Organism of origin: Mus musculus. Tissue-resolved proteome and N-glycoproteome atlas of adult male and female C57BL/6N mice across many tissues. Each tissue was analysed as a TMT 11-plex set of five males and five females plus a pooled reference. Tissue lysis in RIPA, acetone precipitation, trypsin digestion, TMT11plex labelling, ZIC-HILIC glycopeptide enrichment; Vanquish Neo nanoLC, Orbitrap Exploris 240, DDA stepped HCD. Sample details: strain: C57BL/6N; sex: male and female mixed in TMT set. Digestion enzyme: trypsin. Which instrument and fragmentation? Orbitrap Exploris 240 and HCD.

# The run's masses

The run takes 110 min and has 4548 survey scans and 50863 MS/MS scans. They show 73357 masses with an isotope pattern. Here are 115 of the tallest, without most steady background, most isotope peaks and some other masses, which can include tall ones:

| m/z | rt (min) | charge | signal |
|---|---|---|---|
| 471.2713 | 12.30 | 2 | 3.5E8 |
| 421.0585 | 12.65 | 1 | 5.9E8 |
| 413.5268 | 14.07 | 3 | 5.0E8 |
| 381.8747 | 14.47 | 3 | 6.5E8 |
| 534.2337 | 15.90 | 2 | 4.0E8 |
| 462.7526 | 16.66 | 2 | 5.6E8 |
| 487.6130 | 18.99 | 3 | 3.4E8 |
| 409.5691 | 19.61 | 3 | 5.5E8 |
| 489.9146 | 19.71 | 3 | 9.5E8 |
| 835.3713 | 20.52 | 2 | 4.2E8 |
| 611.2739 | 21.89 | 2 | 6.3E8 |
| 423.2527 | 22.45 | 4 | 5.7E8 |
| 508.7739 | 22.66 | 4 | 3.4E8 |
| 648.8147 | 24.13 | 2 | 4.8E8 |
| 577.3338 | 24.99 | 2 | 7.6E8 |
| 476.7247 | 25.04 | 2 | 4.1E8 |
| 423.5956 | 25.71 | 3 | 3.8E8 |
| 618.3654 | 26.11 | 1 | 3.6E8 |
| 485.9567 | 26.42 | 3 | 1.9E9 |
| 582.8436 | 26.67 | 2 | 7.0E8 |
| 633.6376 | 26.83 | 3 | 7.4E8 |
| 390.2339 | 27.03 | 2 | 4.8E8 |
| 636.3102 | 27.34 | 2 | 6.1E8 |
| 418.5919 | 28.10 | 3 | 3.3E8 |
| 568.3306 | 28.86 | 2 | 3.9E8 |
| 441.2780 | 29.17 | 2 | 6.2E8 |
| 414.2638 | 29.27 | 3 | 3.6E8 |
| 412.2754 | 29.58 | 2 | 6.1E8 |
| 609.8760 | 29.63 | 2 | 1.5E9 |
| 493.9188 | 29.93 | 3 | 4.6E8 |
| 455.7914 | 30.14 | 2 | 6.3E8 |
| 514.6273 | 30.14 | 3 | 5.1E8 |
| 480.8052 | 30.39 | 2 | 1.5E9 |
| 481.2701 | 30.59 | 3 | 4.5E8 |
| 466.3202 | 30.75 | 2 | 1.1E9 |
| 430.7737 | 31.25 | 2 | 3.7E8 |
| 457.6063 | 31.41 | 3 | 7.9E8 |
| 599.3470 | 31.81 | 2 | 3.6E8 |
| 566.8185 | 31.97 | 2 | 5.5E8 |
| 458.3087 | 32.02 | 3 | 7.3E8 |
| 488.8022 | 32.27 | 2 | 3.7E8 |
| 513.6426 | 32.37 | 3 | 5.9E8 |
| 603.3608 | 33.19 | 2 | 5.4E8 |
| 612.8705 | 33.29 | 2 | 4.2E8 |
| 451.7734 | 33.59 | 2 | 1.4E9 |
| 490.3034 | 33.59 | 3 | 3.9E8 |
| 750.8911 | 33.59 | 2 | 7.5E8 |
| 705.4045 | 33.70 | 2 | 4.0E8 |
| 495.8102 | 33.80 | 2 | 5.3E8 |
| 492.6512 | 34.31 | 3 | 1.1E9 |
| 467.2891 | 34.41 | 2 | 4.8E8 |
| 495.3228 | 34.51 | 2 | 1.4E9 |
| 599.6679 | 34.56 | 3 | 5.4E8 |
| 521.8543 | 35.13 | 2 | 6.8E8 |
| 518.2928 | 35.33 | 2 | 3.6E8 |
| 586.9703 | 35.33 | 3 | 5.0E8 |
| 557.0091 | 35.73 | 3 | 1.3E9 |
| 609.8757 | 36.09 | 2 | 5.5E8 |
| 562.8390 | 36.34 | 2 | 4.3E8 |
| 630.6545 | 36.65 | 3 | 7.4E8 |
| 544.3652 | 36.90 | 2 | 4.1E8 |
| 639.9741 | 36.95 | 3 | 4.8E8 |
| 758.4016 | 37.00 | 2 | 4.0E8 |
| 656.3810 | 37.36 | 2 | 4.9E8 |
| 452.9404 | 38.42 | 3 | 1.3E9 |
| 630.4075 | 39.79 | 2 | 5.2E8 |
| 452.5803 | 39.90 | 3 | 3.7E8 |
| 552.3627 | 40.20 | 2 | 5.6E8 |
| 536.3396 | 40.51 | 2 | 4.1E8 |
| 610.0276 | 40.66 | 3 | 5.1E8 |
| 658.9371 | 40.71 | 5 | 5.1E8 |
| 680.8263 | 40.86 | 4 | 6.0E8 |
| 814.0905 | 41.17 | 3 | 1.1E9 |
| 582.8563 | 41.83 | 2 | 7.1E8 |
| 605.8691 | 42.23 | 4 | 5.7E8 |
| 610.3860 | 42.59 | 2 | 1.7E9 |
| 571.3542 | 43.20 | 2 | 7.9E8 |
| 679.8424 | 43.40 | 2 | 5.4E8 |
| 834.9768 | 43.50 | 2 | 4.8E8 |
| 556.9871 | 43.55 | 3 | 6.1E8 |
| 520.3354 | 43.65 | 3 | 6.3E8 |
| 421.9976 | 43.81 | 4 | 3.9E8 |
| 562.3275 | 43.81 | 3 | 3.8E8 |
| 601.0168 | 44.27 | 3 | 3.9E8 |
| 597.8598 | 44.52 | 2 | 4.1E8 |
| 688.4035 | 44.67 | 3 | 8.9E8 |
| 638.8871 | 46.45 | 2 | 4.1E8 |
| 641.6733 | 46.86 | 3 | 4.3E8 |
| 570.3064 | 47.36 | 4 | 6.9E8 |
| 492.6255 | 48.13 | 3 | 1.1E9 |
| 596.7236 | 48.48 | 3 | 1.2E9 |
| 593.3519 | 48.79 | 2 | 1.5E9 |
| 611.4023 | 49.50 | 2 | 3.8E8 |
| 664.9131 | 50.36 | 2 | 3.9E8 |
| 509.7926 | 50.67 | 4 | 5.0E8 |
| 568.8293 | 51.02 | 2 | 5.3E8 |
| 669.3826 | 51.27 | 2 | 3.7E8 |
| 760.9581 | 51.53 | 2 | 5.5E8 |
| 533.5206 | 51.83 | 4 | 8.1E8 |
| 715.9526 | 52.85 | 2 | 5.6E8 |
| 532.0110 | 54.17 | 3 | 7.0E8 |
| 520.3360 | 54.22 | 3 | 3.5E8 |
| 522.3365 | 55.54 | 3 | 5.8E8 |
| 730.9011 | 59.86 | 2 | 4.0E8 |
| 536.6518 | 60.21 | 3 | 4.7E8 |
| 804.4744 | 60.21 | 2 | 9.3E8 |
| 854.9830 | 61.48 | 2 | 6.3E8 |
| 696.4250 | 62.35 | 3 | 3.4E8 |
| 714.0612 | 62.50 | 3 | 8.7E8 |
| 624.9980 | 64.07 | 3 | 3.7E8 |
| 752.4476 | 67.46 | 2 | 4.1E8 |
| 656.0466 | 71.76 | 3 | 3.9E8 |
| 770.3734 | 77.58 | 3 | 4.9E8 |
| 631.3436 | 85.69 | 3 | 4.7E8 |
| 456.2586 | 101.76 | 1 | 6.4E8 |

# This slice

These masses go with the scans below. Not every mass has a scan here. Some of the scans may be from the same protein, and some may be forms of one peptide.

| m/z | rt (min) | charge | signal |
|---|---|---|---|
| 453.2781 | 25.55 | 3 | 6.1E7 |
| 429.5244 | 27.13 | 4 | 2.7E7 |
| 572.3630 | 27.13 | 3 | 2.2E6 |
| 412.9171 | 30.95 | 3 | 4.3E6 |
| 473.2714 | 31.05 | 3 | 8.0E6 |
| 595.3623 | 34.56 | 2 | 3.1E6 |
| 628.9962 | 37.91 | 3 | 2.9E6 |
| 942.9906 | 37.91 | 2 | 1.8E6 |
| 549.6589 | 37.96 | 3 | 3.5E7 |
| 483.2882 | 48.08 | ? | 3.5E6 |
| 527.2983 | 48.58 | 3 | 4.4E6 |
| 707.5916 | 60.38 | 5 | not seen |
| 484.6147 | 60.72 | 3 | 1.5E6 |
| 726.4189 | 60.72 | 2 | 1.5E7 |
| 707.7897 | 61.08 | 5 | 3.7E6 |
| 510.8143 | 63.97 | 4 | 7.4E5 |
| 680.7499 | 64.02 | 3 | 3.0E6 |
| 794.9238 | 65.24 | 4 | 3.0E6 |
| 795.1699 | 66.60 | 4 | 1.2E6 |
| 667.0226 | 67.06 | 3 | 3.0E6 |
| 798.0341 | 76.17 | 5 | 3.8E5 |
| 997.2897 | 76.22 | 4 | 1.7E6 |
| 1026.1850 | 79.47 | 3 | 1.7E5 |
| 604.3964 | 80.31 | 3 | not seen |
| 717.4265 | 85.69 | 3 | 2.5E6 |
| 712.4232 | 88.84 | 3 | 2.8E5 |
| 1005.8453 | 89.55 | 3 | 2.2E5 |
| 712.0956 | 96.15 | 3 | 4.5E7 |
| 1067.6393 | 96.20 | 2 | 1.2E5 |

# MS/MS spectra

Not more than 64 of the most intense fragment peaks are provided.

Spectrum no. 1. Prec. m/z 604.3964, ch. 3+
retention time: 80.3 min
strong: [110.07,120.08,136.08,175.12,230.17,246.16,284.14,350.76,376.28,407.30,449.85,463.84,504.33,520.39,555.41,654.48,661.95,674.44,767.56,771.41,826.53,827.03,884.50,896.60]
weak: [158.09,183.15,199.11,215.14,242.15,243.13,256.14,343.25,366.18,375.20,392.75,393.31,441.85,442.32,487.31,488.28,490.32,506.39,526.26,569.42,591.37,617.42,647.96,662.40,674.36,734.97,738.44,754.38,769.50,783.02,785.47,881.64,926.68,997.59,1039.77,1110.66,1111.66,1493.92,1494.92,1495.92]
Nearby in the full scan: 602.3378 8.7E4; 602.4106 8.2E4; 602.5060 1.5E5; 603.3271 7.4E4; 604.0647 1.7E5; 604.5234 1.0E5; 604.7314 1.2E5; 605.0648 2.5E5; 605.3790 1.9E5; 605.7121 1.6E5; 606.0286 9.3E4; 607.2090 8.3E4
Marked peaks: 376.28 y1+, 504.33 y2+, 617.42 y3+, 674.44 y4+, 442.32 b2+, 555.41 b3+, 654.48 b4+, 767.56 b5+, 896.60 b6+, 487.31 y2-NH3+, 785.47 y5-NH3+, 230.17 tag ion
Candidate: (tmt)-VLLVLELQGLQK(tmt)
Confidence in the match: 98%
Further peaks fit a co-eluting peptide: (tmt)-LK(tmt)LLLPWLEAR, charge 3, m/z 604.06; its peaks: 175.12 y1+, 246.16 y2+, 375.20 y3+, 488.28 y4+, 674.36 y5+, 771.41 y6+, 884.50 y7+, 926.68 b4+, 997.59 y8+, 1039.77 b5+, 1110.66 y9+

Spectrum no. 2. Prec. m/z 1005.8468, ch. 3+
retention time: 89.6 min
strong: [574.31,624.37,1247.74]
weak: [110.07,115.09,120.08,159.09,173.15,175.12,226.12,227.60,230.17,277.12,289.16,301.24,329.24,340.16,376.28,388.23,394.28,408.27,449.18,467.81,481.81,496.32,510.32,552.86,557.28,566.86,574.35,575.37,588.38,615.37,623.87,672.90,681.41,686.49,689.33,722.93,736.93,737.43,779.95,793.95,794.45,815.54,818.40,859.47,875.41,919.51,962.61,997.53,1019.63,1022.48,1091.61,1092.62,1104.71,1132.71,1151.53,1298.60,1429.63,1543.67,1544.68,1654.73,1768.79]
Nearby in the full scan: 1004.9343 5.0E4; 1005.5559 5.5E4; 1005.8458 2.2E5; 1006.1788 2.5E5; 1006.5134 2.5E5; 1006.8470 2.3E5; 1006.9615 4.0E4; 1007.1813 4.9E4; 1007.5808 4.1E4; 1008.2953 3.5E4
Marked peaks: 175.12 y1+, 289.16 y3+, 388.23 y4+, 574.31 y5+, 689.33 y6+, 875.41 y7+, 1022.48 y8+, 1151.53 y9+, 1298.60 y10+, 1429.63 y11+, 1543.67 y12+, 1768.79 y14+, 329.24 b1+, 686.49 b2+, 815.54 b3+, 408.27 b3++, 962.61 b4+, 481.81 b4++, 1019.63 b5+, 510.32 b5++, 1132.71 b6+, 566.86 b6++, 1247.74 b7+, 624.37 b7++, 672.90 b8++, 736.93 b9++, 793.95 b10++, 859.47 b11++, 997.53 b13++, 557.28 y5-NH3+, 615.37 b7-H2O++, 301.24 a1+, 1104.71 a6+, 226.12 int PQ, 277.12 int EF, 340.16 int PQN, 449.18 int FWD, 120.08 imm F, 159.09 imm W, 230.17 tag ion, 737.43 b9++ isotope, 794.45 b10++ isotope, 1544.68 y12+ isotope
Candidate: (tmt)-VK(tmt)EFGIDPQNMFEFWDWVGGR
Confidence in the match: 99%

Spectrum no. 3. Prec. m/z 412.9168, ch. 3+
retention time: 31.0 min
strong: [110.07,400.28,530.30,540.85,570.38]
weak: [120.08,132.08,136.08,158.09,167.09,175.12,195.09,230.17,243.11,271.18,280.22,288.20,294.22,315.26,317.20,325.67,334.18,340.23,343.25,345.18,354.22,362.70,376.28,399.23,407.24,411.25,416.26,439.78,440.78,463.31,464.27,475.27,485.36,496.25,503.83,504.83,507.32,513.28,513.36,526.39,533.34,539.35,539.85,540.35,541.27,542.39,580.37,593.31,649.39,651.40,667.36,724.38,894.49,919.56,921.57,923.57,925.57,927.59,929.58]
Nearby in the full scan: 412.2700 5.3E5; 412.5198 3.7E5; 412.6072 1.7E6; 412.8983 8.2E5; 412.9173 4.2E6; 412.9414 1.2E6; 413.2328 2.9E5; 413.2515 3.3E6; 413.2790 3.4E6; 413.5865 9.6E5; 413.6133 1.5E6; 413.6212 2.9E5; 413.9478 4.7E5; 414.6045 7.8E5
Marked peaks: 175.12 y1+, 288.20 y2+, 416.26 y3+, 530.30 y4+, 667.36 y5+, 334.18 y5++, 724.38 y6+, 362.70 y6++, 894.49 y8+, 343.25 b1+, 400.28 b2+, 513.36 b3+, 570.38 b4+, 354.22 b5++, 411.25 b6++, 475.27 b7++, 158.09 y1-NH3+, 271.18 y2-NH3+, 399.23 y3-NH3+, 513.28 y4-NH3+, 325.67 y5-NH3++, 315.26 a1+, 485.36 a3+, 542.39 a4+, 407.24 parent-NH3+++, 167.09 int GH-CO, 195.09 int GH, 243.11 int NQ, 110.07 imm H, 230.17 tag ion
Candidate: (tmt)-LGLGHNQIR
Confidence in the match: 99%

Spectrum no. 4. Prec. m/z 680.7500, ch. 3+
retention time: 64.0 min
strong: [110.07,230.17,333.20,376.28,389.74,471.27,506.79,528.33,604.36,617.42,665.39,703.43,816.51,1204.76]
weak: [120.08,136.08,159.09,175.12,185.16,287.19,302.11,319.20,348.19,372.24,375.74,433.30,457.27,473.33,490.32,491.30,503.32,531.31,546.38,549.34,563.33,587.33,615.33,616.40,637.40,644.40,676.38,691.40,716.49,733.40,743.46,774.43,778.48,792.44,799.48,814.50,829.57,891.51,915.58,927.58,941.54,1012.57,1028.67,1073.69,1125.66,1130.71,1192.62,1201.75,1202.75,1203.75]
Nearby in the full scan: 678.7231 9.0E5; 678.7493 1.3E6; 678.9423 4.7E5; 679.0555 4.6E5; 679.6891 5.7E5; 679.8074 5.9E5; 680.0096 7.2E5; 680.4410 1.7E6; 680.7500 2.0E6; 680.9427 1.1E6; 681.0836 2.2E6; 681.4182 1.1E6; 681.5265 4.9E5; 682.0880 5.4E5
Marked peaks: 376.28 y1+, 490.32 y2+, 604.36 y3+, 703.43 y4+, 816.51 y5+, 915.58 y6+, 1028.67 y7+, 287.19 b1+, 528.33 b3+, 665.39 b4+, 333.20 b4++, 778.48 b5+, 389.74 b5++, 941.54 b6+, 471.27 b6++, 1012.57 b7+, 506.79 b7++, 1125.66 b8+, 563.33 b8++, 587.33 y3-NH3+, 799.48 y5-NH3+, 637.40 a4+, 348.19 int LYA, 110.07 imm H, 136.08 imm Y, 230.17 tag ion
Candidate: (tmt)-GLQHLYALVLVNNK(tmt)
Confidence in the match: 99%
Further peaks fit a co-eluting peptide: (tmt)-GPFLVALGK(tmt), charge 2, m/z 680.44; its peaks: 433.30 y2+, 531.31 b3+, 546.38 y3+, 617.42 y4+, 644.40 b4+, 716.49 y5+, 743.46 b5+, 814.50 b6+, 829.57 y6+, 927.58 b7+, 1073.69 y8+

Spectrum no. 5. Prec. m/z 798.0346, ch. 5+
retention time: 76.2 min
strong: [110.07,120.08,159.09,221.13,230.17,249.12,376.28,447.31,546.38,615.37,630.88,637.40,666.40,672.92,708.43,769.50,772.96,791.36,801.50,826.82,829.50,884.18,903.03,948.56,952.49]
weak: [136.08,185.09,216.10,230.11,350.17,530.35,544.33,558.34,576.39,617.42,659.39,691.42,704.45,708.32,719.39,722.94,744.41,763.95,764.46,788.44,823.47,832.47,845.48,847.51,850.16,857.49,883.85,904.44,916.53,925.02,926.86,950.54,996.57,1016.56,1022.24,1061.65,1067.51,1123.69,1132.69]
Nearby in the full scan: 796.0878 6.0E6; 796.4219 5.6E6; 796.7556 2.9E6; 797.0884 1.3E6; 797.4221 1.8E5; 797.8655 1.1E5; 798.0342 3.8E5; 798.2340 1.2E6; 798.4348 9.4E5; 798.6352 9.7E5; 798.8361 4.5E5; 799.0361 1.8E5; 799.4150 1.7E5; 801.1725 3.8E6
Marked peaks: 376.28 y1+, 447.31 y2+, 546.38 y3+, 617.42 y4+, 704.45 y5+, 801.50 y6+, 916.53 y7+, 637.40 y8++, 672.92 y9++, 708.43 y10++, 772.96 y11++, 829.50 y12++, 903.03 y13++, 850.16 y17+++, 883.85 y18+++, 926.86 y19+++, 950.54 y20+++, 1022.24 y22+++, 249.12 b2+, 350.17 b3+, 708.32 b6+, 763.95 y11-H2O++, 791.36 b7-H2O+, 904.44 b8-H2O+, 221.13 a2+, 185.09 int PS, 216.10 int TN, 230.11 int TQ, 530.35 int TAK(tmt), 544.33 int AK(tmt)D, 558.34 int AK(tmt)E, 615.37 int AAK(tmt)D, 659.39 int ETAK(tmt), 120.08 imm F, 159.09 imm W, 230.17 tag ion, 764.46 y11-H2O++ isotope, 884.18 y18+++ isotope
Candidate: TFTTQETITNAETAK(tmt)EWFLEAAK(tmt)DPSAVAK(tmt)
Confidence in the match: 99%

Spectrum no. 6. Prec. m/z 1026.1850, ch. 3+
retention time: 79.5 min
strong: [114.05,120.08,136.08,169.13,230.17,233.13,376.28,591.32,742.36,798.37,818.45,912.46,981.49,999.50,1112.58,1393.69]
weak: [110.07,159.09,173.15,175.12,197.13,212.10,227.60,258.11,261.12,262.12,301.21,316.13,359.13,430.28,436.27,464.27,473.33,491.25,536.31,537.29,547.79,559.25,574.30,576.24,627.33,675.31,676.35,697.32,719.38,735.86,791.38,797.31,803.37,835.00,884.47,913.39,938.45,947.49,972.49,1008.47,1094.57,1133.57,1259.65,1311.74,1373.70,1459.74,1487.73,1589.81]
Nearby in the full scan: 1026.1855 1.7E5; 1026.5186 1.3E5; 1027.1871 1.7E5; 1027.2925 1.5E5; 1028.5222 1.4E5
Marked peaks: 175.12 y1+, 591.32 y5+, 719.38 y6+, 818.45 y7+, 947.49 y8+, 1133.57 y9+, 1393.69 y11+, 1589.81 y13+, 301.21 b1+, 464.27 b2+, 627.33 b3+, 742.36 b4+, 912.46 b6+, 999.50 b7+, 1112.58 b8+, 1259.65 b9+, 1373.70 b10+, 1487.73 b11+, 574.30 y5-NH3+, 981.49 b7-H2O+, 1094.57 b8-H2O+, 436.27 a2+, 884.47 a6+, 1459.74 a11+, 169.13 int PV-CO, 197.13 int PV, 212.10 int NP, 233.13 int PY-CO, 261.12 int PY, 262.12 int FN, 316.13 int WE, 576.24 int PYWE, 675.31 int PYWEV, 803.37 int PYWEVQ, 120.08 imm F, 136.08 imm Y, 159.09 imm W, 230.17 tag ion
Candidate: (tmt)-AYYN(deam)GISLFNNPVPYWEVQPATFR
Confidence in the match: 99%

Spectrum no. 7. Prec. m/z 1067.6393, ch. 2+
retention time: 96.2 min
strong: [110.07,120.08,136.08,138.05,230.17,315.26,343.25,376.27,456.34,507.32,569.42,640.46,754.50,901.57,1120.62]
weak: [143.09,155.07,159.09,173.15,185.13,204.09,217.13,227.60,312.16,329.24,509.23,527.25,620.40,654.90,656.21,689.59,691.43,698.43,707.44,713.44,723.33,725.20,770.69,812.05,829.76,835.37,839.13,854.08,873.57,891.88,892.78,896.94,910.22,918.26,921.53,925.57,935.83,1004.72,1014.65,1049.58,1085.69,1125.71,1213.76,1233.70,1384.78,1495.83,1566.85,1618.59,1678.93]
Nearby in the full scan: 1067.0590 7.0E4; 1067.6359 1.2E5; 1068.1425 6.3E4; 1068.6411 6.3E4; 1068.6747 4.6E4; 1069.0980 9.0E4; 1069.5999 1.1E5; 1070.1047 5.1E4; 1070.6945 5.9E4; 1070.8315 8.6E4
Marked peaks: 376.27 y1+, 507.32 y2+, 620.40 y3+, 691.43 y4+, 921.53 y6+, 1049.58 y7+, 1120.62 y8+, 1233.70 y9+, 1678.93 y13+, 343.25 b1+, 456.34 b2+, 569.42 b3+, 640.46 b4+, 754.50 b5+, 901.57 b6+, 1014.65 b7+, 1085.69 b8+, 1213.76 b9+, 315.26 a1+, 873.57 a6+, 185.13 int LA, 120.08 imm F, 230.17 tag ion
Candidate: (tmt)-ILLANFLAQTEALMK(tmt)
Confidence in the match: 99%

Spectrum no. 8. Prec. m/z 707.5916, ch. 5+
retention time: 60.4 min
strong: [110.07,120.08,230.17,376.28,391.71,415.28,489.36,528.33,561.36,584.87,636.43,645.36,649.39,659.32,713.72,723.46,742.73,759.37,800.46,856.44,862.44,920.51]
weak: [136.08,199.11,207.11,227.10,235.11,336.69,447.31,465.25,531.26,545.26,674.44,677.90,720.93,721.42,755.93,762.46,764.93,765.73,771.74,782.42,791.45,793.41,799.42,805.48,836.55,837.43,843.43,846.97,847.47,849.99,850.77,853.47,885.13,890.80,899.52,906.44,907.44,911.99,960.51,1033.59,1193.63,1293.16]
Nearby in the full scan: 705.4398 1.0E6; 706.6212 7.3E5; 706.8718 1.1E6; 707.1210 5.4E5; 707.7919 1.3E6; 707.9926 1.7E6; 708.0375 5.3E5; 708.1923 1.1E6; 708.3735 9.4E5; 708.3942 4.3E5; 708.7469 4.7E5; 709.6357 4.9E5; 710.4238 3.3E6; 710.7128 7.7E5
Marked peaks: 376.28 y1+, 489.36 y2+, 636.43 y3+, 723.46 y4+, 836.55 y5+, 415.28 b3++, 528.33 b5++, 584.87 b6++, 649.39 b7++, 677.90 b8++, 721.42 b9++, 764.93 b10++, 800.46 b11++, 849.99 b12++, 713.72 b16+++, 742.73 b17+++, 771.74 b18+++, 843.43 b20+++, 1293.16 b21++, 862.44 b21+++, 791.45 b11-H2O++, 199.11 int EP-CO, 207.11 int SF-CO, 227.10 int EP, 235.11 int SF, 110.07 imm H, 120.08 imm F, 230.17 tag ion
Candidate: (tmt)-K(tmt)IEPELEGSSAVTSHDSSTNGLISFIK(tmt)
Confidence in the match: 99%

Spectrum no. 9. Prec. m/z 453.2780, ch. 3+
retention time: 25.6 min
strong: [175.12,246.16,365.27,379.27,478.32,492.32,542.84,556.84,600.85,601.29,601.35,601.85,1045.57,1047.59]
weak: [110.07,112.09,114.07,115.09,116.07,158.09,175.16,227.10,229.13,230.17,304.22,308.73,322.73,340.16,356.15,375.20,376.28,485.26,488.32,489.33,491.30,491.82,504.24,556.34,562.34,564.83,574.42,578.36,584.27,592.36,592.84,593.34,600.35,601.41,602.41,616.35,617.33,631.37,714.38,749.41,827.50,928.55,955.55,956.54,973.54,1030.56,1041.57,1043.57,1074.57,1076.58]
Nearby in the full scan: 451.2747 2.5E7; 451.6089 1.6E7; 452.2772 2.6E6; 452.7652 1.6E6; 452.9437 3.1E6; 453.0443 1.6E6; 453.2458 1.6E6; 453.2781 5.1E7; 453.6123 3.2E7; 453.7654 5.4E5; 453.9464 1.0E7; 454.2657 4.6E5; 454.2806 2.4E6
Marked peaks: 175.12 y1+, 246.16 y2+, 375.20 y3+, 504.24 y4+, 601.29 y5+, 714.38 y6+, 322.73 b2++, 379.27 b3++, 492.32 b5++, 556.84 b6++, 592.36 b7++, 158.09 y1-NH3+, 229.13 y2-NH3+, 584.27 y5-NH3+, 227.10 int PE, 356.15 int PEE, 112.09 imm R-NH3, 230.17 tag ion
Candidate: (tmt)-GK(tmt)LPEEAR
Confidence in the match: 99%

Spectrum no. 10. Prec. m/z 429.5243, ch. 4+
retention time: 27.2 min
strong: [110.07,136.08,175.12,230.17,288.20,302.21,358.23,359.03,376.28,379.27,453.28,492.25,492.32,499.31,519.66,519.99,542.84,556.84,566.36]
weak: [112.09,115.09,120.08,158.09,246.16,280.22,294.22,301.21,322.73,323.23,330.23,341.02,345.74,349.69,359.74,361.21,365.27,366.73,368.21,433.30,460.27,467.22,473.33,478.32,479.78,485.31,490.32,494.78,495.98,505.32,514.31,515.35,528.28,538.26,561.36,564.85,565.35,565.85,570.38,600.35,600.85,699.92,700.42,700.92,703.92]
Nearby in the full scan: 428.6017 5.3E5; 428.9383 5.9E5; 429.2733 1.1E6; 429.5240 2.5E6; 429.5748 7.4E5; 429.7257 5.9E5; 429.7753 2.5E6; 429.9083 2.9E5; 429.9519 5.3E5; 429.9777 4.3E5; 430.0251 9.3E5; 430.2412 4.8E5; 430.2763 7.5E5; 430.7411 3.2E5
Compared with scan 9, the neutral mass is about 357.26 Da heavier. Recurring here: scan 9's b2++, b3++, b5++ and b6++.
Marked peaks: 376.28 y1+, 302.21 y3++, 366.73 y4++, 479.78 y6++, 322.73 b2++, 379.27 b3++, 492.32 b5++, 556.84 b6++, 515.35 y2-NH3+, 112.09 imm R-NH3, 230.17 tag ion
Candidate: (tmt)-GK(tmt)LPEEARK(tmt)
Confidence in the match: 98%

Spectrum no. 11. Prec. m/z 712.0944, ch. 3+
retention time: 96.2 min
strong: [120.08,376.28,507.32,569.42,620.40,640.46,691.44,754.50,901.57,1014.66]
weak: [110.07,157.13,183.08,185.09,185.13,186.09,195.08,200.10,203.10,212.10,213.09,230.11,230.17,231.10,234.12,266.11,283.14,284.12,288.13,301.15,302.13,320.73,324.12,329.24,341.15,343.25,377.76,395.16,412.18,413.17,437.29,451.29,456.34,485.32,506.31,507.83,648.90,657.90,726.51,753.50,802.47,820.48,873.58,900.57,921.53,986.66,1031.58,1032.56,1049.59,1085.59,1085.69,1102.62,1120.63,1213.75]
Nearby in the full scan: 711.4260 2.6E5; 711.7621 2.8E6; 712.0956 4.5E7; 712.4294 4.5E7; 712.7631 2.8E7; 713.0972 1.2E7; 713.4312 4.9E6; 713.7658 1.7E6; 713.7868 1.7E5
The same neutral mass as scan 7, at another charge and at about the same time. Shared peaks include that scan's b9+, y1+, y2+, y3+, y4+, y6+, y7+ and y8+.
Marked peaks: 376.28 y1+, 507.32 y2+, 620.40 y3+, 691.44 y4+, 820.48 y5+, 921.53 y6+, 1049.59 y7+, 1120.63 y8+, 343.25 b1+, 456.34 b2+, 569.42 b3+, 640.46 b4+, 754.50 b5+, 901.57 b6+, 1014.66 b7+, 1085.69 b8+, 1213.75 b9+, 802.47 y5-H2O+, 1031.58 y7-H2O+, 1032.56 y7-NH3+, 1102.62 y8-H2O+, 726.51 a5+, 873.58 a6+, 986.66 a7+, 157.13 int LA-CO, 185.13 int LA, 186.09 int AN, 200.10 int AQ, 203.10 int TE-CO, 212.10 int QT-H2O, 213.09 int TE-H2O, 230.11 int QT, 231.10 int TE, 283.14 int AQT-H2O, 284.12 int TEA-H2O, 301.15 int AQT, 302.13 int TEA, 120.08 imm F, 230.17 tag ion
Candidate: (tmt)-ILLANFLAQTEALMK(tmt)
Confidence in the match: 99%

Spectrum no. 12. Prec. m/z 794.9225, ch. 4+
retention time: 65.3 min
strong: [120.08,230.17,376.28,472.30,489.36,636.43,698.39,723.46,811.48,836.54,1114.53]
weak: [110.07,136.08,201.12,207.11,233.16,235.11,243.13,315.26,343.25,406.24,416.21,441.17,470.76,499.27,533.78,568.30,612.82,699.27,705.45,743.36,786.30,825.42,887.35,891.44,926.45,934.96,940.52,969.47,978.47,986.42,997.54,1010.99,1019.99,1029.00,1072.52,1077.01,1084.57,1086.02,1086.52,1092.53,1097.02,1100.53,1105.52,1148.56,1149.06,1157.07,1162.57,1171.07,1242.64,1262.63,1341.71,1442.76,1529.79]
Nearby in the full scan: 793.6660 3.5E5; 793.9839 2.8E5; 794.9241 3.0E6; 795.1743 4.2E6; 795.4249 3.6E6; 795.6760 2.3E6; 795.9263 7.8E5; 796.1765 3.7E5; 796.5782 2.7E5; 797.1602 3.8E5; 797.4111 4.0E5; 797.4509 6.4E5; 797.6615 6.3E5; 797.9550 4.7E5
Compared with scan 8, the neutral mass is about 357.26 Da lighter. The peaks in common include that scan's y1+, y2+, y3+, y4+ and y5+. Moved by the same mass, divided by the ion's charge: that scan's b21++ to 1114.53 (b20++ here).
Marked peaks: 376.28 y1+, 489.36 y2+, 636.43 y3+, 723.46 y4+, 836.54 y5+, 343.25 b1+, 472.30 b2+, 698.39 b4+, 811.48 b5+, 940.52 b6+, 997.54 b7+, 1084.57 b8+, 1242.64 b10+, 1341.71 b11+, 1442.76 b12+, 1529.79 b13+, 891.44 b15++, 934.96 b16++, 978.47 b17++, 1029.00 b18++, 1086.02 b19++, 1114.53 b20++, 1171.07 b21++, 705.45 y4-H2O+, 969.47 b17-H2O++, 1019.99 b18-H2O++, 1077.01 b19-H2O++, 1105.52 b20-H2O++, 1162.57 b21-NH3++, 1262.63 b23-NH3++, 315.26 a1+, 201.12 int VT, 207.11 int SF-CO, 235.11 int SF, 243.13 int EL, 441.17 int TSHD, 110.07 imm H, 120.08 imm F, 230.17 tag ion, 1086.52 b19++ isotope
Candidate: (tmt)-IEPELEGSSAVTSHDSSTNGLISFIK(tmt)
Confidence in the match: 99%

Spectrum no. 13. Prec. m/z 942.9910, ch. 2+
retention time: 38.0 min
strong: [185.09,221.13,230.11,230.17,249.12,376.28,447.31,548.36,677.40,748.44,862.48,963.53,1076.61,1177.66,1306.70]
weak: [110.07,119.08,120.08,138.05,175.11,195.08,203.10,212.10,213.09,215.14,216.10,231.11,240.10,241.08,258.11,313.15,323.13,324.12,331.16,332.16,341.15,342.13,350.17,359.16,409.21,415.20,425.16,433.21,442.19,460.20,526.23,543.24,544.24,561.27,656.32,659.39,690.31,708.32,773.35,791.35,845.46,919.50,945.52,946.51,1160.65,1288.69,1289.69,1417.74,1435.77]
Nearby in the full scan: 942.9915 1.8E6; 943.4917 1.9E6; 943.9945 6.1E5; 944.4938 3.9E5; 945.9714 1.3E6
Relative to scan 5, this peptide measures about 2101.17 Da lighter. Shared peaks include that scan's b2+, b3+, b6+, y1+ and y2+.
Marked peaks: 376.28 y1+, 447.31 y2+, 548.36 y3+, 677.40 y4+, 748.44 y5+, 862.48 y6+, 963.53 y7+, 1076.61 y8+, 1177.66 y9+, 1306.70 y10+, 249.12 b2+, 350.17 b3+, 708.32 b6+, 659.39 y4-H2O+, 845.46 y6-NH3+, 945.52 y7-H2O+, 946.51 y7-NH3+, 1160.65 y9-NH3+, 1288.69 y10-H2O+, 1289.69 y10-NH3+, 1417.74 y11-NH3+, 231.11 b2-H2O+, 332.16 b3-H2O+, 433.21 b4-H2O+, 561.27 b5-H2O+, 690.31 b6-H2O+, 791.35 b7-H2O+, 221.13 a2+, 175.11 int TT-CO, 185.09 int TT-H2O, 203.10 int TT, 212.10 int TQ-H2O, 215.14 int TI, 216.10 int TN, 230.11 int TQ, 240.10 int QE-H2O, 258.11 int QE, 313.15 int TTQ-H2O, 331.16 int TTQ, 341.15 int TQE-H2O, 359.16 int TQE, 460.20 int TTQE, 120.08 imm F, 230.17 tag ion
Candidate: TFTTQETITNAETAK(tmt)
Confidence in the match: 99%

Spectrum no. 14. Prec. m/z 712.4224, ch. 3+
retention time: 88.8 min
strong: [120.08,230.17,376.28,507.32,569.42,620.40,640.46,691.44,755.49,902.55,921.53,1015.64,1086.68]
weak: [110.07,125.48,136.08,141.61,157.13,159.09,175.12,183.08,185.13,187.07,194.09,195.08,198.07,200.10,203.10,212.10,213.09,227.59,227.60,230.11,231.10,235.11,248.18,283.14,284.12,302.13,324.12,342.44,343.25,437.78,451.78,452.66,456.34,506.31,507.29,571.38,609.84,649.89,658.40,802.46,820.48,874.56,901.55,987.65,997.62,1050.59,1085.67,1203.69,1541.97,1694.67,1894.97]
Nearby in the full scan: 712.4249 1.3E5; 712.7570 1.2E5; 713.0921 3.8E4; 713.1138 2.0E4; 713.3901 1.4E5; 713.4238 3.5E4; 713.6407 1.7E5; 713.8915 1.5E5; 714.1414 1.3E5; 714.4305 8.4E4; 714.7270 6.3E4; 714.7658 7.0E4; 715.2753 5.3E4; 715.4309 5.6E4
Against scan 7, this peptide measures about 0.98 Da heavier. The peaks in common include that scan's b2+, b3+, b4+, y1+, y2+, y3+, y4+ and y6+. Shifted by that mass: that scan's b5+ to 755.49, b6+ to 902.55, b7+ to 1015.64, b8+ to 1086.68.
Marked peaks: 376.28 y1+, 507.32 y2+, 620.40 y3+, 691.44 y4+, 820.48 y5+, 921.53 y6+, 343.25 b1+, 456.34 b2+, 569.42 b3+, 640.46 b4+, 755.49 b5+, 902.55 b6+, 1015.64 b7+, 1086.68 b8+, 802.46 y5-H2O+, 997.62 b7-H2O+, 874.56 a6+, 987.65 a7+, 157.13 int LA-CO, 185.13 int LA, 187.07 int AN(deam), 200.10 int AQ, 203.10 int TE-CO, 212.10 int QT-H2O, 213.09 int TE-H2O, 230.11 int QT, 231.10 int TE, 284.12 int TEA-H2O, 302.13 int TEA, 120.08 imm F, 230.17 tag ion
Candidate: (tmt)-ILLAN(deam)FLAQTEALMK(tmt)
Confidence in the match: 99%

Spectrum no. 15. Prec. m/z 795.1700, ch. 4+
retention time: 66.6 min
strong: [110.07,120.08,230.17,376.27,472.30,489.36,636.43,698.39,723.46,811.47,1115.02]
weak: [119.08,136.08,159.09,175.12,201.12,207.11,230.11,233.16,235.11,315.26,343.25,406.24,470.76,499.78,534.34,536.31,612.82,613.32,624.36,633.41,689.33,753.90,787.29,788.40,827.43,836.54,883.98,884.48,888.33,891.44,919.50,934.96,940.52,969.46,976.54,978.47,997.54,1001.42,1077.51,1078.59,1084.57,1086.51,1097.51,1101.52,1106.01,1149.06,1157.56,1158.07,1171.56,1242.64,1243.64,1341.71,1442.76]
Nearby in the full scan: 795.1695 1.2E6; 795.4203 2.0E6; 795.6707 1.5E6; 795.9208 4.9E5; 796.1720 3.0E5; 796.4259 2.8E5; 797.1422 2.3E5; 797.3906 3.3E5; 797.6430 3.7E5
Relative to scan 12, the neutral mass is about 0.99 Da heavier. The peaks in common include that scan's b15++, b16++, b17++, y1+, y2+, y3+, y4+ and y5+. Shifted by that mass, divided by the ion's charge: that scan's b19++ to 1086.51, b20++ to 1115.02, b21++ to 1171.56.
Marked peaks: 376.27 y1+, 489.36 y2+, 636.43 y3+, 723.46 y4+, 836.54 y5+, 827.43 y22+++, 343.25 b1+, 472.30 b2+, 698.39 b4+, 811.47 b5+, 940.52 b6+, 997.54 b7+, 1084.57 b8+, 1242.64 b10+, 1341.71 b11+, 1442.76 b12+, 891.44 b15++, 934.96 b16++, 978.47 b17++, 1086.51 b19++, 1115.02 b20++, 1171.56 b21++, 969.46 b17-H2O++, 1077.51 b19-H2O++, 1106.01 b20-H2O++, 315.26 a1+, 201.12 int VT, 207.11 int SF-CO, 235.11 int SF, 110.07 imm H, 120.08 imm F, 230.17 tag ion, 1243.64 b10+ isotope
Candidate: (tmt)-IEPELEGSSAVTSHDSSTN(deam)GLISFIK(tmt)
Confidence in the match: 95%

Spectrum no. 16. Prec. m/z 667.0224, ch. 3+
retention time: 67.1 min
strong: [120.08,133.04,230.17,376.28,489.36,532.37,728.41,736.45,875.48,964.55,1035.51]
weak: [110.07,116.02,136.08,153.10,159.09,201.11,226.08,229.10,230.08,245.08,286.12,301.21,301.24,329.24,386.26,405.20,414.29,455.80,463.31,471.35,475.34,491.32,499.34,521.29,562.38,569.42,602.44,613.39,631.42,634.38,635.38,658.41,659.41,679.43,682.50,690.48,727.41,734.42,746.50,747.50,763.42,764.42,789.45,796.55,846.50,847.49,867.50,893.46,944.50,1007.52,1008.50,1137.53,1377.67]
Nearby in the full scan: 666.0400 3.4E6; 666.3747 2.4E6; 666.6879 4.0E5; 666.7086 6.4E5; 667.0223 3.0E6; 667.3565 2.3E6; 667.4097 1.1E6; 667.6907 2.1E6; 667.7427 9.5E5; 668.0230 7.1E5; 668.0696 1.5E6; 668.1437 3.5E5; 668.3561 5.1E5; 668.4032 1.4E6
Marked peaks: 376.28 y1+, 475.34 y2+, 532.37 y3+, 679.43 y4+, 736.45 y5+, 867.50 y6+, 964.55 y7+, 329.24 b1+, 386.26 b2+, 499.34 b3+, 613.39 b4+, 728.41 b5+, 875.48 b6+, 1035.51 b7+, 301.24 a1+, 471.35 a3+, 847.49 a6+, 1007.52 a7+, 201.11 int PM-CO, 229.10 int PM, 230.08 int ND, 286.12 int PMG, 120.08 imm F, 133.04 imm C(cam), 230.17 tag ion
Candidate: (tmt)-VGINDFC(cam)PMGFGVK(tmt)
Confidence in the match: 99%
Further peaks fit a co-eluting peptide: (tmt)-SGFIEEDELGSILK(tmt), charge 3, m/z 665.71; its peaks: 489.36 y2+, 521.29 b3+, 602.44 y3+, 634.38 b4+, 746.50 y5+, 763.42 b5+

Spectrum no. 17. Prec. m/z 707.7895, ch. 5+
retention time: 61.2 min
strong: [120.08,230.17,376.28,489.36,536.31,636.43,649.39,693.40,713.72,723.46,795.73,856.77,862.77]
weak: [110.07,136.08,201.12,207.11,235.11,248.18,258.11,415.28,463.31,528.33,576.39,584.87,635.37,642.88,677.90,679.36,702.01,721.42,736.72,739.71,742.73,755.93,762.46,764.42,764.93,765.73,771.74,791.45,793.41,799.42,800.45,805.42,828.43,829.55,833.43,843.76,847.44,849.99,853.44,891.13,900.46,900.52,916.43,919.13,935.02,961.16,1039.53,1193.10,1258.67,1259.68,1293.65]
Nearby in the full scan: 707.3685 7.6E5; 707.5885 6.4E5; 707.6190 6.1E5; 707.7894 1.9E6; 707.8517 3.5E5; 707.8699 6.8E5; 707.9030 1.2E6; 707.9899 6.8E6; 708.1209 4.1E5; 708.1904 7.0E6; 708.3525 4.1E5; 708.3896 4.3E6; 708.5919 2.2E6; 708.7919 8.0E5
Relative to scan 8, this peptide measures about 0.99 Da heavier. The peaks in common include that scan's b12++, b16+++, b17+++, b18+++, y1+, y2+, y3+ and y4+. Shifted by that mass, divided by the ion's charge: scan 8's b20+++ to 843.76, b21++ to 1293.65, b21+++ to 862.77.
Marked peaks: 376.28 y1+, 489.36 y2+, 636.43 y3+, 723.46 y4+, 829.55 b3+, 415.28 b3++, 528.33 b5++, 584.87 b6++, 649.39 b7++, 677.90 b8++, 721.42 b9++, 764.93 b10++, 800.45 b11++, 849.99 b12++, 900.52 b13++, 713.72 b16+++, 742.73 b17+++, 771.74 b18+++, 805.42 b19+++, 843.76 b20+++, 1293.65 b21++, 862.77 b21+++, 900.46 b22+++, 755.93 b10-H2O++, 791.45 b11-H2O++, 935.02 b14-H2O++, 201.12 int VT, 207.11 int SF-CO, 235.11 int SF, 110.07 imm H, 120.08 imm F, 230.17 tag ion
Candidate: (tmt)-K(tmt)IEPELEGSSAVTSHDSSTN(deam)GLISFIK(tmt)
Confidence in the match: 75%

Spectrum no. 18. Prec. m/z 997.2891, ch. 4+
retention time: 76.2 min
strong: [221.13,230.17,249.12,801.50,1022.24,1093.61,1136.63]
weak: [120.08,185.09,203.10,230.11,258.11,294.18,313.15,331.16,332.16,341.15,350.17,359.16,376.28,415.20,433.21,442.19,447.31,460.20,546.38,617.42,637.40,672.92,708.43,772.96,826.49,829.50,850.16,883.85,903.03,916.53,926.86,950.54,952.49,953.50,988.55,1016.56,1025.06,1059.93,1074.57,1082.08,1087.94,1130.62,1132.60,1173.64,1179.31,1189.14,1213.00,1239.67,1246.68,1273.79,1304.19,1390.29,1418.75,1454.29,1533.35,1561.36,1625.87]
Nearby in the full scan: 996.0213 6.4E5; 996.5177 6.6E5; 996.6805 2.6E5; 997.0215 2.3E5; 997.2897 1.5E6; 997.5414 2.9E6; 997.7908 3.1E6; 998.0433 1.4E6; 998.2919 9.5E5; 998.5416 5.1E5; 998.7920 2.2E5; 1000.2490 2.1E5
The same neutral mass as scan 5, in a different charge state and at about the same time. The peaks in common include that scan's y11++, y12++, y13++, y17+++, y18+++, y19+++, y20+++ and y22+++.
Marked peaks: 376.28 y1+, 447.31 y2+, 546.38 y3+, 617.42 y4+, 801.50 y6+, 916.53 y7+, 1273.79 y8+, 637.40 y8++, 672.92 y9++, 708.43 y10++, 772.96 y11++, 829.50 y12++, 903.03 y13++, 826.49 y16+++, 850.16 y17+++, 883.85 y18+++, 926.86 y19+++, 950.54 y20+++, 988.55 y21+++, 1022.24 y22+++, 1059.93 y23+++, 1093.61 y24+++, 1136.63 y25+++, 1179.31 y26+++, 1213.00 y27+++, 1246.68 y28+++, 249.12 b2+, 350.17 b3+, 332.16 b3-H2O+, 433.21 b4-H2O+, 221.13 a2+, 185.09 int PS, 203.10 int TT, 230.11 int TQ, 258.11 int QE, 313.15 int TTQ-H2O, 331.16 int TTQ, 341.15 int TQE-H2O, 359.16 int TQE, 460.20 int TTQE, 120.08 imm F, 230.17 tag ion
Candidate: TFTTQETITNAETAK(tmt)EWFLEAAK(tmt)DPSAVAK(tmt)
Confidence in the match: 99%

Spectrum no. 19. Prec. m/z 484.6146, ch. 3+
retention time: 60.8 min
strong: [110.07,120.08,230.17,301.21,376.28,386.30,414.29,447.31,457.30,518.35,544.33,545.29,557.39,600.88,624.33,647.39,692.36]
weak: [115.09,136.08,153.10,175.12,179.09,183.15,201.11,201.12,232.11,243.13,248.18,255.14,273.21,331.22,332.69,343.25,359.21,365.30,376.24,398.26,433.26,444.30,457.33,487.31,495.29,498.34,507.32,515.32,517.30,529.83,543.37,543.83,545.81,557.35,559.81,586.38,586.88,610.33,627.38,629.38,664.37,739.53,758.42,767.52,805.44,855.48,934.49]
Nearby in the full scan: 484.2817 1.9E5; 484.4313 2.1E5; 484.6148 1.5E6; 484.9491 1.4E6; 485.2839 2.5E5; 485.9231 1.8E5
Marked peaks: 376.28 y1+, 447.31 y2+, 518.35 y3+, 647.39 y4+, 359.21 b1+, 545.29 b2+, 692.36 b3+, 805.44 b4+, 934.49 b5+, 629.38 y4-H2O+, 331.22 a1+, 517.30 a2+, 664.37 a3+, 120.08 imm F, 230.17 tag ion
Candidate: (tmt)-EWFLEAAK(tmt)
Confidence in the match: 99%

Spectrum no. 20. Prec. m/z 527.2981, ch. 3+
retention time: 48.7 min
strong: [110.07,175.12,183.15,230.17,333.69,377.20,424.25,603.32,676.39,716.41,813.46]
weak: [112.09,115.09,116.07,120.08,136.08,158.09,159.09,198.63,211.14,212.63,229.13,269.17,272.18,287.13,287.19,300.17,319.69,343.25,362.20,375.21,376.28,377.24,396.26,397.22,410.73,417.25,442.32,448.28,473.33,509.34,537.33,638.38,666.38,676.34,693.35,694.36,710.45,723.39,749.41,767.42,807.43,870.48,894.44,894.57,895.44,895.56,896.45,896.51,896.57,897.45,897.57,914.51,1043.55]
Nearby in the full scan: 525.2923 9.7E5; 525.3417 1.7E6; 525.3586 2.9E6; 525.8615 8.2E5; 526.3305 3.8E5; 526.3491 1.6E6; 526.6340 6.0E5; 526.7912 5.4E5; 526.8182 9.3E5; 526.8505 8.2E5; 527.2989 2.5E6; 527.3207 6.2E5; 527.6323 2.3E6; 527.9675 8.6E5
Marked peaks: 175.12 y1+, 417.25 y3+, 603.32 y4+, 716.41 y5+, 813.46 y6+, 914.51 y7+, 1043.55 y8+, 287.19 b1+, 424.25 b2+, 212.63 b2++, 537.33 b3+, 269.17 b3++, 666.38 b4+, 333.69 b4++, 767.42 b5+, 158.09 y1-NH3+, 287.13 y2-NH3+, 749.41 b5-H2O+, 375.21 b5-H2O++, 396.26 a2+, 509.34 a3+, 638.38 a4+, 183.15 int PI-CO, 211.14 int PI, 272.18 int IW-CO, 300.17 int IW, 397.22 int PIW, 110.07 imm H, 112.09 imm R-NH3, 159.09 imm W, 230.17 tag ion
Candidate: (tmt)-GHLETPIWIER
Confidence in the match: 99%

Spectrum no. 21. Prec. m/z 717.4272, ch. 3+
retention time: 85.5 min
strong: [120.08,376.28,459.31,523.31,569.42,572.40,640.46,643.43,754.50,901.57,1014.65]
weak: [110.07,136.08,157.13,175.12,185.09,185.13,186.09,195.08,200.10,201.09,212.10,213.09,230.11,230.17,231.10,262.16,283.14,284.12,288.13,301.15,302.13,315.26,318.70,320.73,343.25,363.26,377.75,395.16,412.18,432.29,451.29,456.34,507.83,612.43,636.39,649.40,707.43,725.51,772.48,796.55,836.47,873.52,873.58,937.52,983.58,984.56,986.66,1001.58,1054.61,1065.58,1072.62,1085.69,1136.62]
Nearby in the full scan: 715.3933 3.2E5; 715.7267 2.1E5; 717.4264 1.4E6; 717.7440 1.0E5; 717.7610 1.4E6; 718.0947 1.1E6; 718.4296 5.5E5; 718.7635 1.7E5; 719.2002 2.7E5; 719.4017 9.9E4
Against scan 7, this peptide measures about 16.00 Da heavier. Shared peaks include that scan's b2+, b3+, b4+, b5+, b6+, b7+, b8+ and y1+. Moved by the same mass: that scan's y2+ to 523.31, y3+ to 636.39, y4+ to 707.43, y6+ to 937.52, y7+ to 1065.58.
Marked peaks: 376.28 y1+, 523.31 y2+, 262.16 y2++, 636.39 y3+, 318.70 y3++, 707.43 y4+, 836.47 y5+, 937.52 y6+, 1065.58 y7+, 1136.62 y8+, 343.25 b1+, 456.34 b2+, 569.42 b3+, 640.46 b4+, 754.50 b5+, 901.57 b6+, 1014.65 b7+, 1085.69 b8+, 459.31 y2-CH4SO+, 572.40 y3-CH4SO+, 643.43 y4-CH4SO+, 772.48 y5-CH4SO+, 873.52 y6-CH4SO+, 1001.58 y7-CH4SO+, 1072.62 y8-CH4SO+, 315.26 a1+, 873.58 a6+, 986.66 a7+, 157.13 int LA-CO, 185.13 int LA, 186.09 int AN, 200.10 int AQ, 201.09 int EA, 212.10 int QT-H2O, 213.09 int TE-H2O, 230.11 int QT, 231.10 int TE, 283.14 int AQT-H2O, 284.12 int TEA-H2O, 301.15 int AQT, 302.13 int TEA, 120.08 imm F, 230.17 tag ion
Candidate: (tmt)-ILLANFLAQTEALM(ox)K(tmt)
Confidence in the match: 99%

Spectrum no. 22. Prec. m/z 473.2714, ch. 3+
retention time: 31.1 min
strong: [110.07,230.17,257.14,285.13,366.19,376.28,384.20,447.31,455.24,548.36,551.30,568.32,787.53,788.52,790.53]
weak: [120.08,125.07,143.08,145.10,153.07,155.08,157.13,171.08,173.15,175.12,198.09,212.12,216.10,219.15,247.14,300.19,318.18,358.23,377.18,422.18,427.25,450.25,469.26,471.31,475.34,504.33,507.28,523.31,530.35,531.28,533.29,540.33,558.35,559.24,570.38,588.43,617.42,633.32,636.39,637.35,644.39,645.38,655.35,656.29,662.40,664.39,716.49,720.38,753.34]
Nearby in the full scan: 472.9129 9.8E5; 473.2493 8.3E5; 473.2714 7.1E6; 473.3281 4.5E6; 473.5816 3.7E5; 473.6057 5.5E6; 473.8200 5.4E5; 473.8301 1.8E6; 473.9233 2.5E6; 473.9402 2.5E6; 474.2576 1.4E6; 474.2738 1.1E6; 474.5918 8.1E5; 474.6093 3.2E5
Marked peaks: 376.28 y1+, 447.31 y2+, 548.36 y3+, 662.40 y4+, 285.13 b2+, 384.20 b3+, 455.24 b4+, 568.32 b5+, 655.35 b6+, 530.35 y3-H2O+, 644.39 y4-H2O+, 645.38 y4-NH3+, 366.19 b3-H2O+, 637.35 b6-H2O+, 257.14 a2+, 427.25 a4+, 540.33 a5+, 198.09 int TN-H2O, 216.10 int TN, 219.15 int FV-CO, 247.14 int FV, 318.18 int FVA, 110.07 imm H, 120.08 imm F, 230.17 tag ion
Candidate: HFVALSTNTAK(tmt)
Confidence in the match: 99%

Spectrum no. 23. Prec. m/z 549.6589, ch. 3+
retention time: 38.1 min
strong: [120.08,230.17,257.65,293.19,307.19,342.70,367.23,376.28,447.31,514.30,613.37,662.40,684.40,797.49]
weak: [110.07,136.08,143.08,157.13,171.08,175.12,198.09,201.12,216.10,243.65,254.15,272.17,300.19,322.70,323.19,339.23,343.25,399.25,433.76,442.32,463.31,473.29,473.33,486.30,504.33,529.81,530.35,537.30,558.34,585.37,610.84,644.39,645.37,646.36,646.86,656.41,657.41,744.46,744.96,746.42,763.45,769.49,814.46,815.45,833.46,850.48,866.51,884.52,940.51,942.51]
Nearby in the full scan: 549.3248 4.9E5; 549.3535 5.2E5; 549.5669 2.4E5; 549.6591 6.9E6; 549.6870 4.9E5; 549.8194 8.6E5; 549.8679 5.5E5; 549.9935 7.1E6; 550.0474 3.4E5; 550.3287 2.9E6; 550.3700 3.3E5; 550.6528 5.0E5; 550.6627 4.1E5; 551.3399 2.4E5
Compared with scan 22, this peptide measures about 229.16 Da heavier. The peaks in common include scan 22's y1+, y2+ and y4+. Shifted by that mass: that scan's b2+ to 514.30, b3+ to 613.37, b4+ to 684.40, b5+ to 797.49, b6+ to 884.52.
Marked peaks: 376.28 y1+, 447.31 y2+, 662.40 y4+, 763.45 y5+, 850.48 y6+, 367.23 b1+, 514.30 b2+, 257.65 b2++, 613.37 b3+, 307.19 b3++, 684.40 b4+, 342.70 b4++, 797.49 b5+, 399.25 b5++, 884.52 b6+, 530.35 y3-H2O+, 644.39 y4-H2O+, 645.37 y4-NH3+, 322.70 y4-H2O++, 323.19 y4-NH3++, 746.42 y5-NH3+, 833.46 y6-NH3+, 866.51 b6-H2O+, 433.76 b6-H2O++, 339.23 a1+, 486.30 a2+, 585.37 a3+, 656.41 a4+, 769.49 a5+, 198.09 int TN-H2O, 201.12 int LS, 216.10 int TN, 110.07 imm H, 120.08 imm F, 230.17 tag ion
Candidate: (tmt)-HFVALSTNTAK(tmt)
Confidence in the match: 99%

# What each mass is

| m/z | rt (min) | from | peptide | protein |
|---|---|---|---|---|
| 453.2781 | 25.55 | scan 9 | (tmt)-GK(tmt)LPEEAR | Gpi |
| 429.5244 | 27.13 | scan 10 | (tmt)-GK(tmt)LPEEARK(tmt) | Gpi |
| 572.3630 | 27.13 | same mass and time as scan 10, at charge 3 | (tmt)-GK(tmt)LPEEARK(tmt) | Gpi |
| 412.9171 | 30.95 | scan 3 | (tmt)-LGLGHNQIR | Bgn |
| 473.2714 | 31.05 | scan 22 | HFVALSTNTAK(tmt) | Gpi |
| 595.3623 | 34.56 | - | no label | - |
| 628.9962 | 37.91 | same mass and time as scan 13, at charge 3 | TFTTQETITNAETAK(tmt) | Gpi |
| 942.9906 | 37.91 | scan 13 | TFTTQETITNAETAK(tmt) | Gpi |
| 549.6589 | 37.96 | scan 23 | (tmt)-HFVALSTNTAK(tmt) | Gpi |
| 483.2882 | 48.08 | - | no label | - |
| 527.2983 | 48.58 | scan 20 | (tmt)-GHLETPIWIER | Ganab |
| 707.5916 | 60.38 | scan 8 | (tmt)-K(tmt)IEPELEGSSAVTSHDSSTNGLISFIK(tmt) | Gpi |
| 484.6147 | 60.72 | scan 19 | (tmt)-EWFLEAAK(tmt) | Gpi |
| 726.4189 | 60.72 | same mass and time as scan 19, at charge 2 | (tmt)-EWFLEAAK(tmt) | Gpi |
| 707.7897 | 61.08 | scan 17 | (tmt)-K(tmt)IEPELEGSSAVTSHDSSTN(deam)GLISFIK(tmt) (uncertain) | Gpi, if the peptide is right |
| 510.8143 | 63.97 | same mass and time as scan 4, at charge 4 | (tmt)-GLQHLYALVLVNNK(tmt) | Bgn |
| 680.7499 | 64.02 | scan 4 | (tmt)-GLQHLYALVLVNNK(tmt) | Bgn |
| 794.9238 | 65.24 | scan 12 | (tmt)-IEPELEGSSAVTSHDSSTNGLISFIK(tmt) | Gpi |
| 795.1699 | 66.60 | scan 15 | (tmt)-IEPELEGSSAVTSHDSSTN(deam)GLISFIK(tmt) | Gpi |
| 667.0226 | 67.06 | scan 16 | (tmt)-VGINDFC(cam)PMGFGVK(tmt) | Bgn |
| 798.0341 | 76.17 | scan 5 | TFTTQETITNAETAK(tmt)EWFLEAAK(tmt)DPSAVAK(tmt) | Gpi |
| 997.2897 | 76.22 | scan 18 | TFTTQETITNAETAK(tmt)EWFLEAAK(tmt)DPSAVAK(tmt) | Gpi |
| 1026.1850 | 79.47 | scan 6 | (tmt)-AYYN(deam)GISLFNNPVPYWEVQPATFR | Bgn |
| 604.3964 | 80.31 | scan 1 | (tmt)-VLLVLELQGLQK(tmt) | Ganab |
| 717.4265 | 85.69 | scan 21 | (tmt)-ILLANFLAQTEALM(ox)K(tmt) | Gpi |
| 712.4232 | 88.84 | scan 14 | (tmt)-ILLAN(deam)FLAQTEALMK(tmt) | Gpi |
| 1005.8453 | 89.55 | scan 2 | (tmt)-VK(tmt)EFGIDPQNMFEFWDWVGGR | Gpi |
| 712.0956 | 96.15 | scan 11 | (tmt)-ILLANFLAQTEALMK(tmt) | Gpi |
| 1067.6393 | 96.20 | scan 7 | (tmt)-ILLANFLAQTEALMK(tmt) | Gpi |

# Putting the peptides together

- Scans 1 and 20: 2 peptides of Neutral alpha-glucosidase AB (Ganab, Q8BHN3). These scans cover residues 85-96 and 881-891 of its 944 residues.
- Scans 2, 5, 7, 8, 9, 10, 11, 12, 13, 14, 15, 18, 19, 21, 22 and 23: 10 peptides of Glucose-6-phosphate isomerase (Gpi, P06745). These scans cover residues 212-273, 424-447 and 524-550 of its 558 residues. Scan 17 may belong here too.
- Scans 3, 4, 6 and 16: 4 peptides of Biglycan (Bgn, P28653). These scans cover residues 113-126, 259-267, 316-329 and 331-354 of its 369 residues.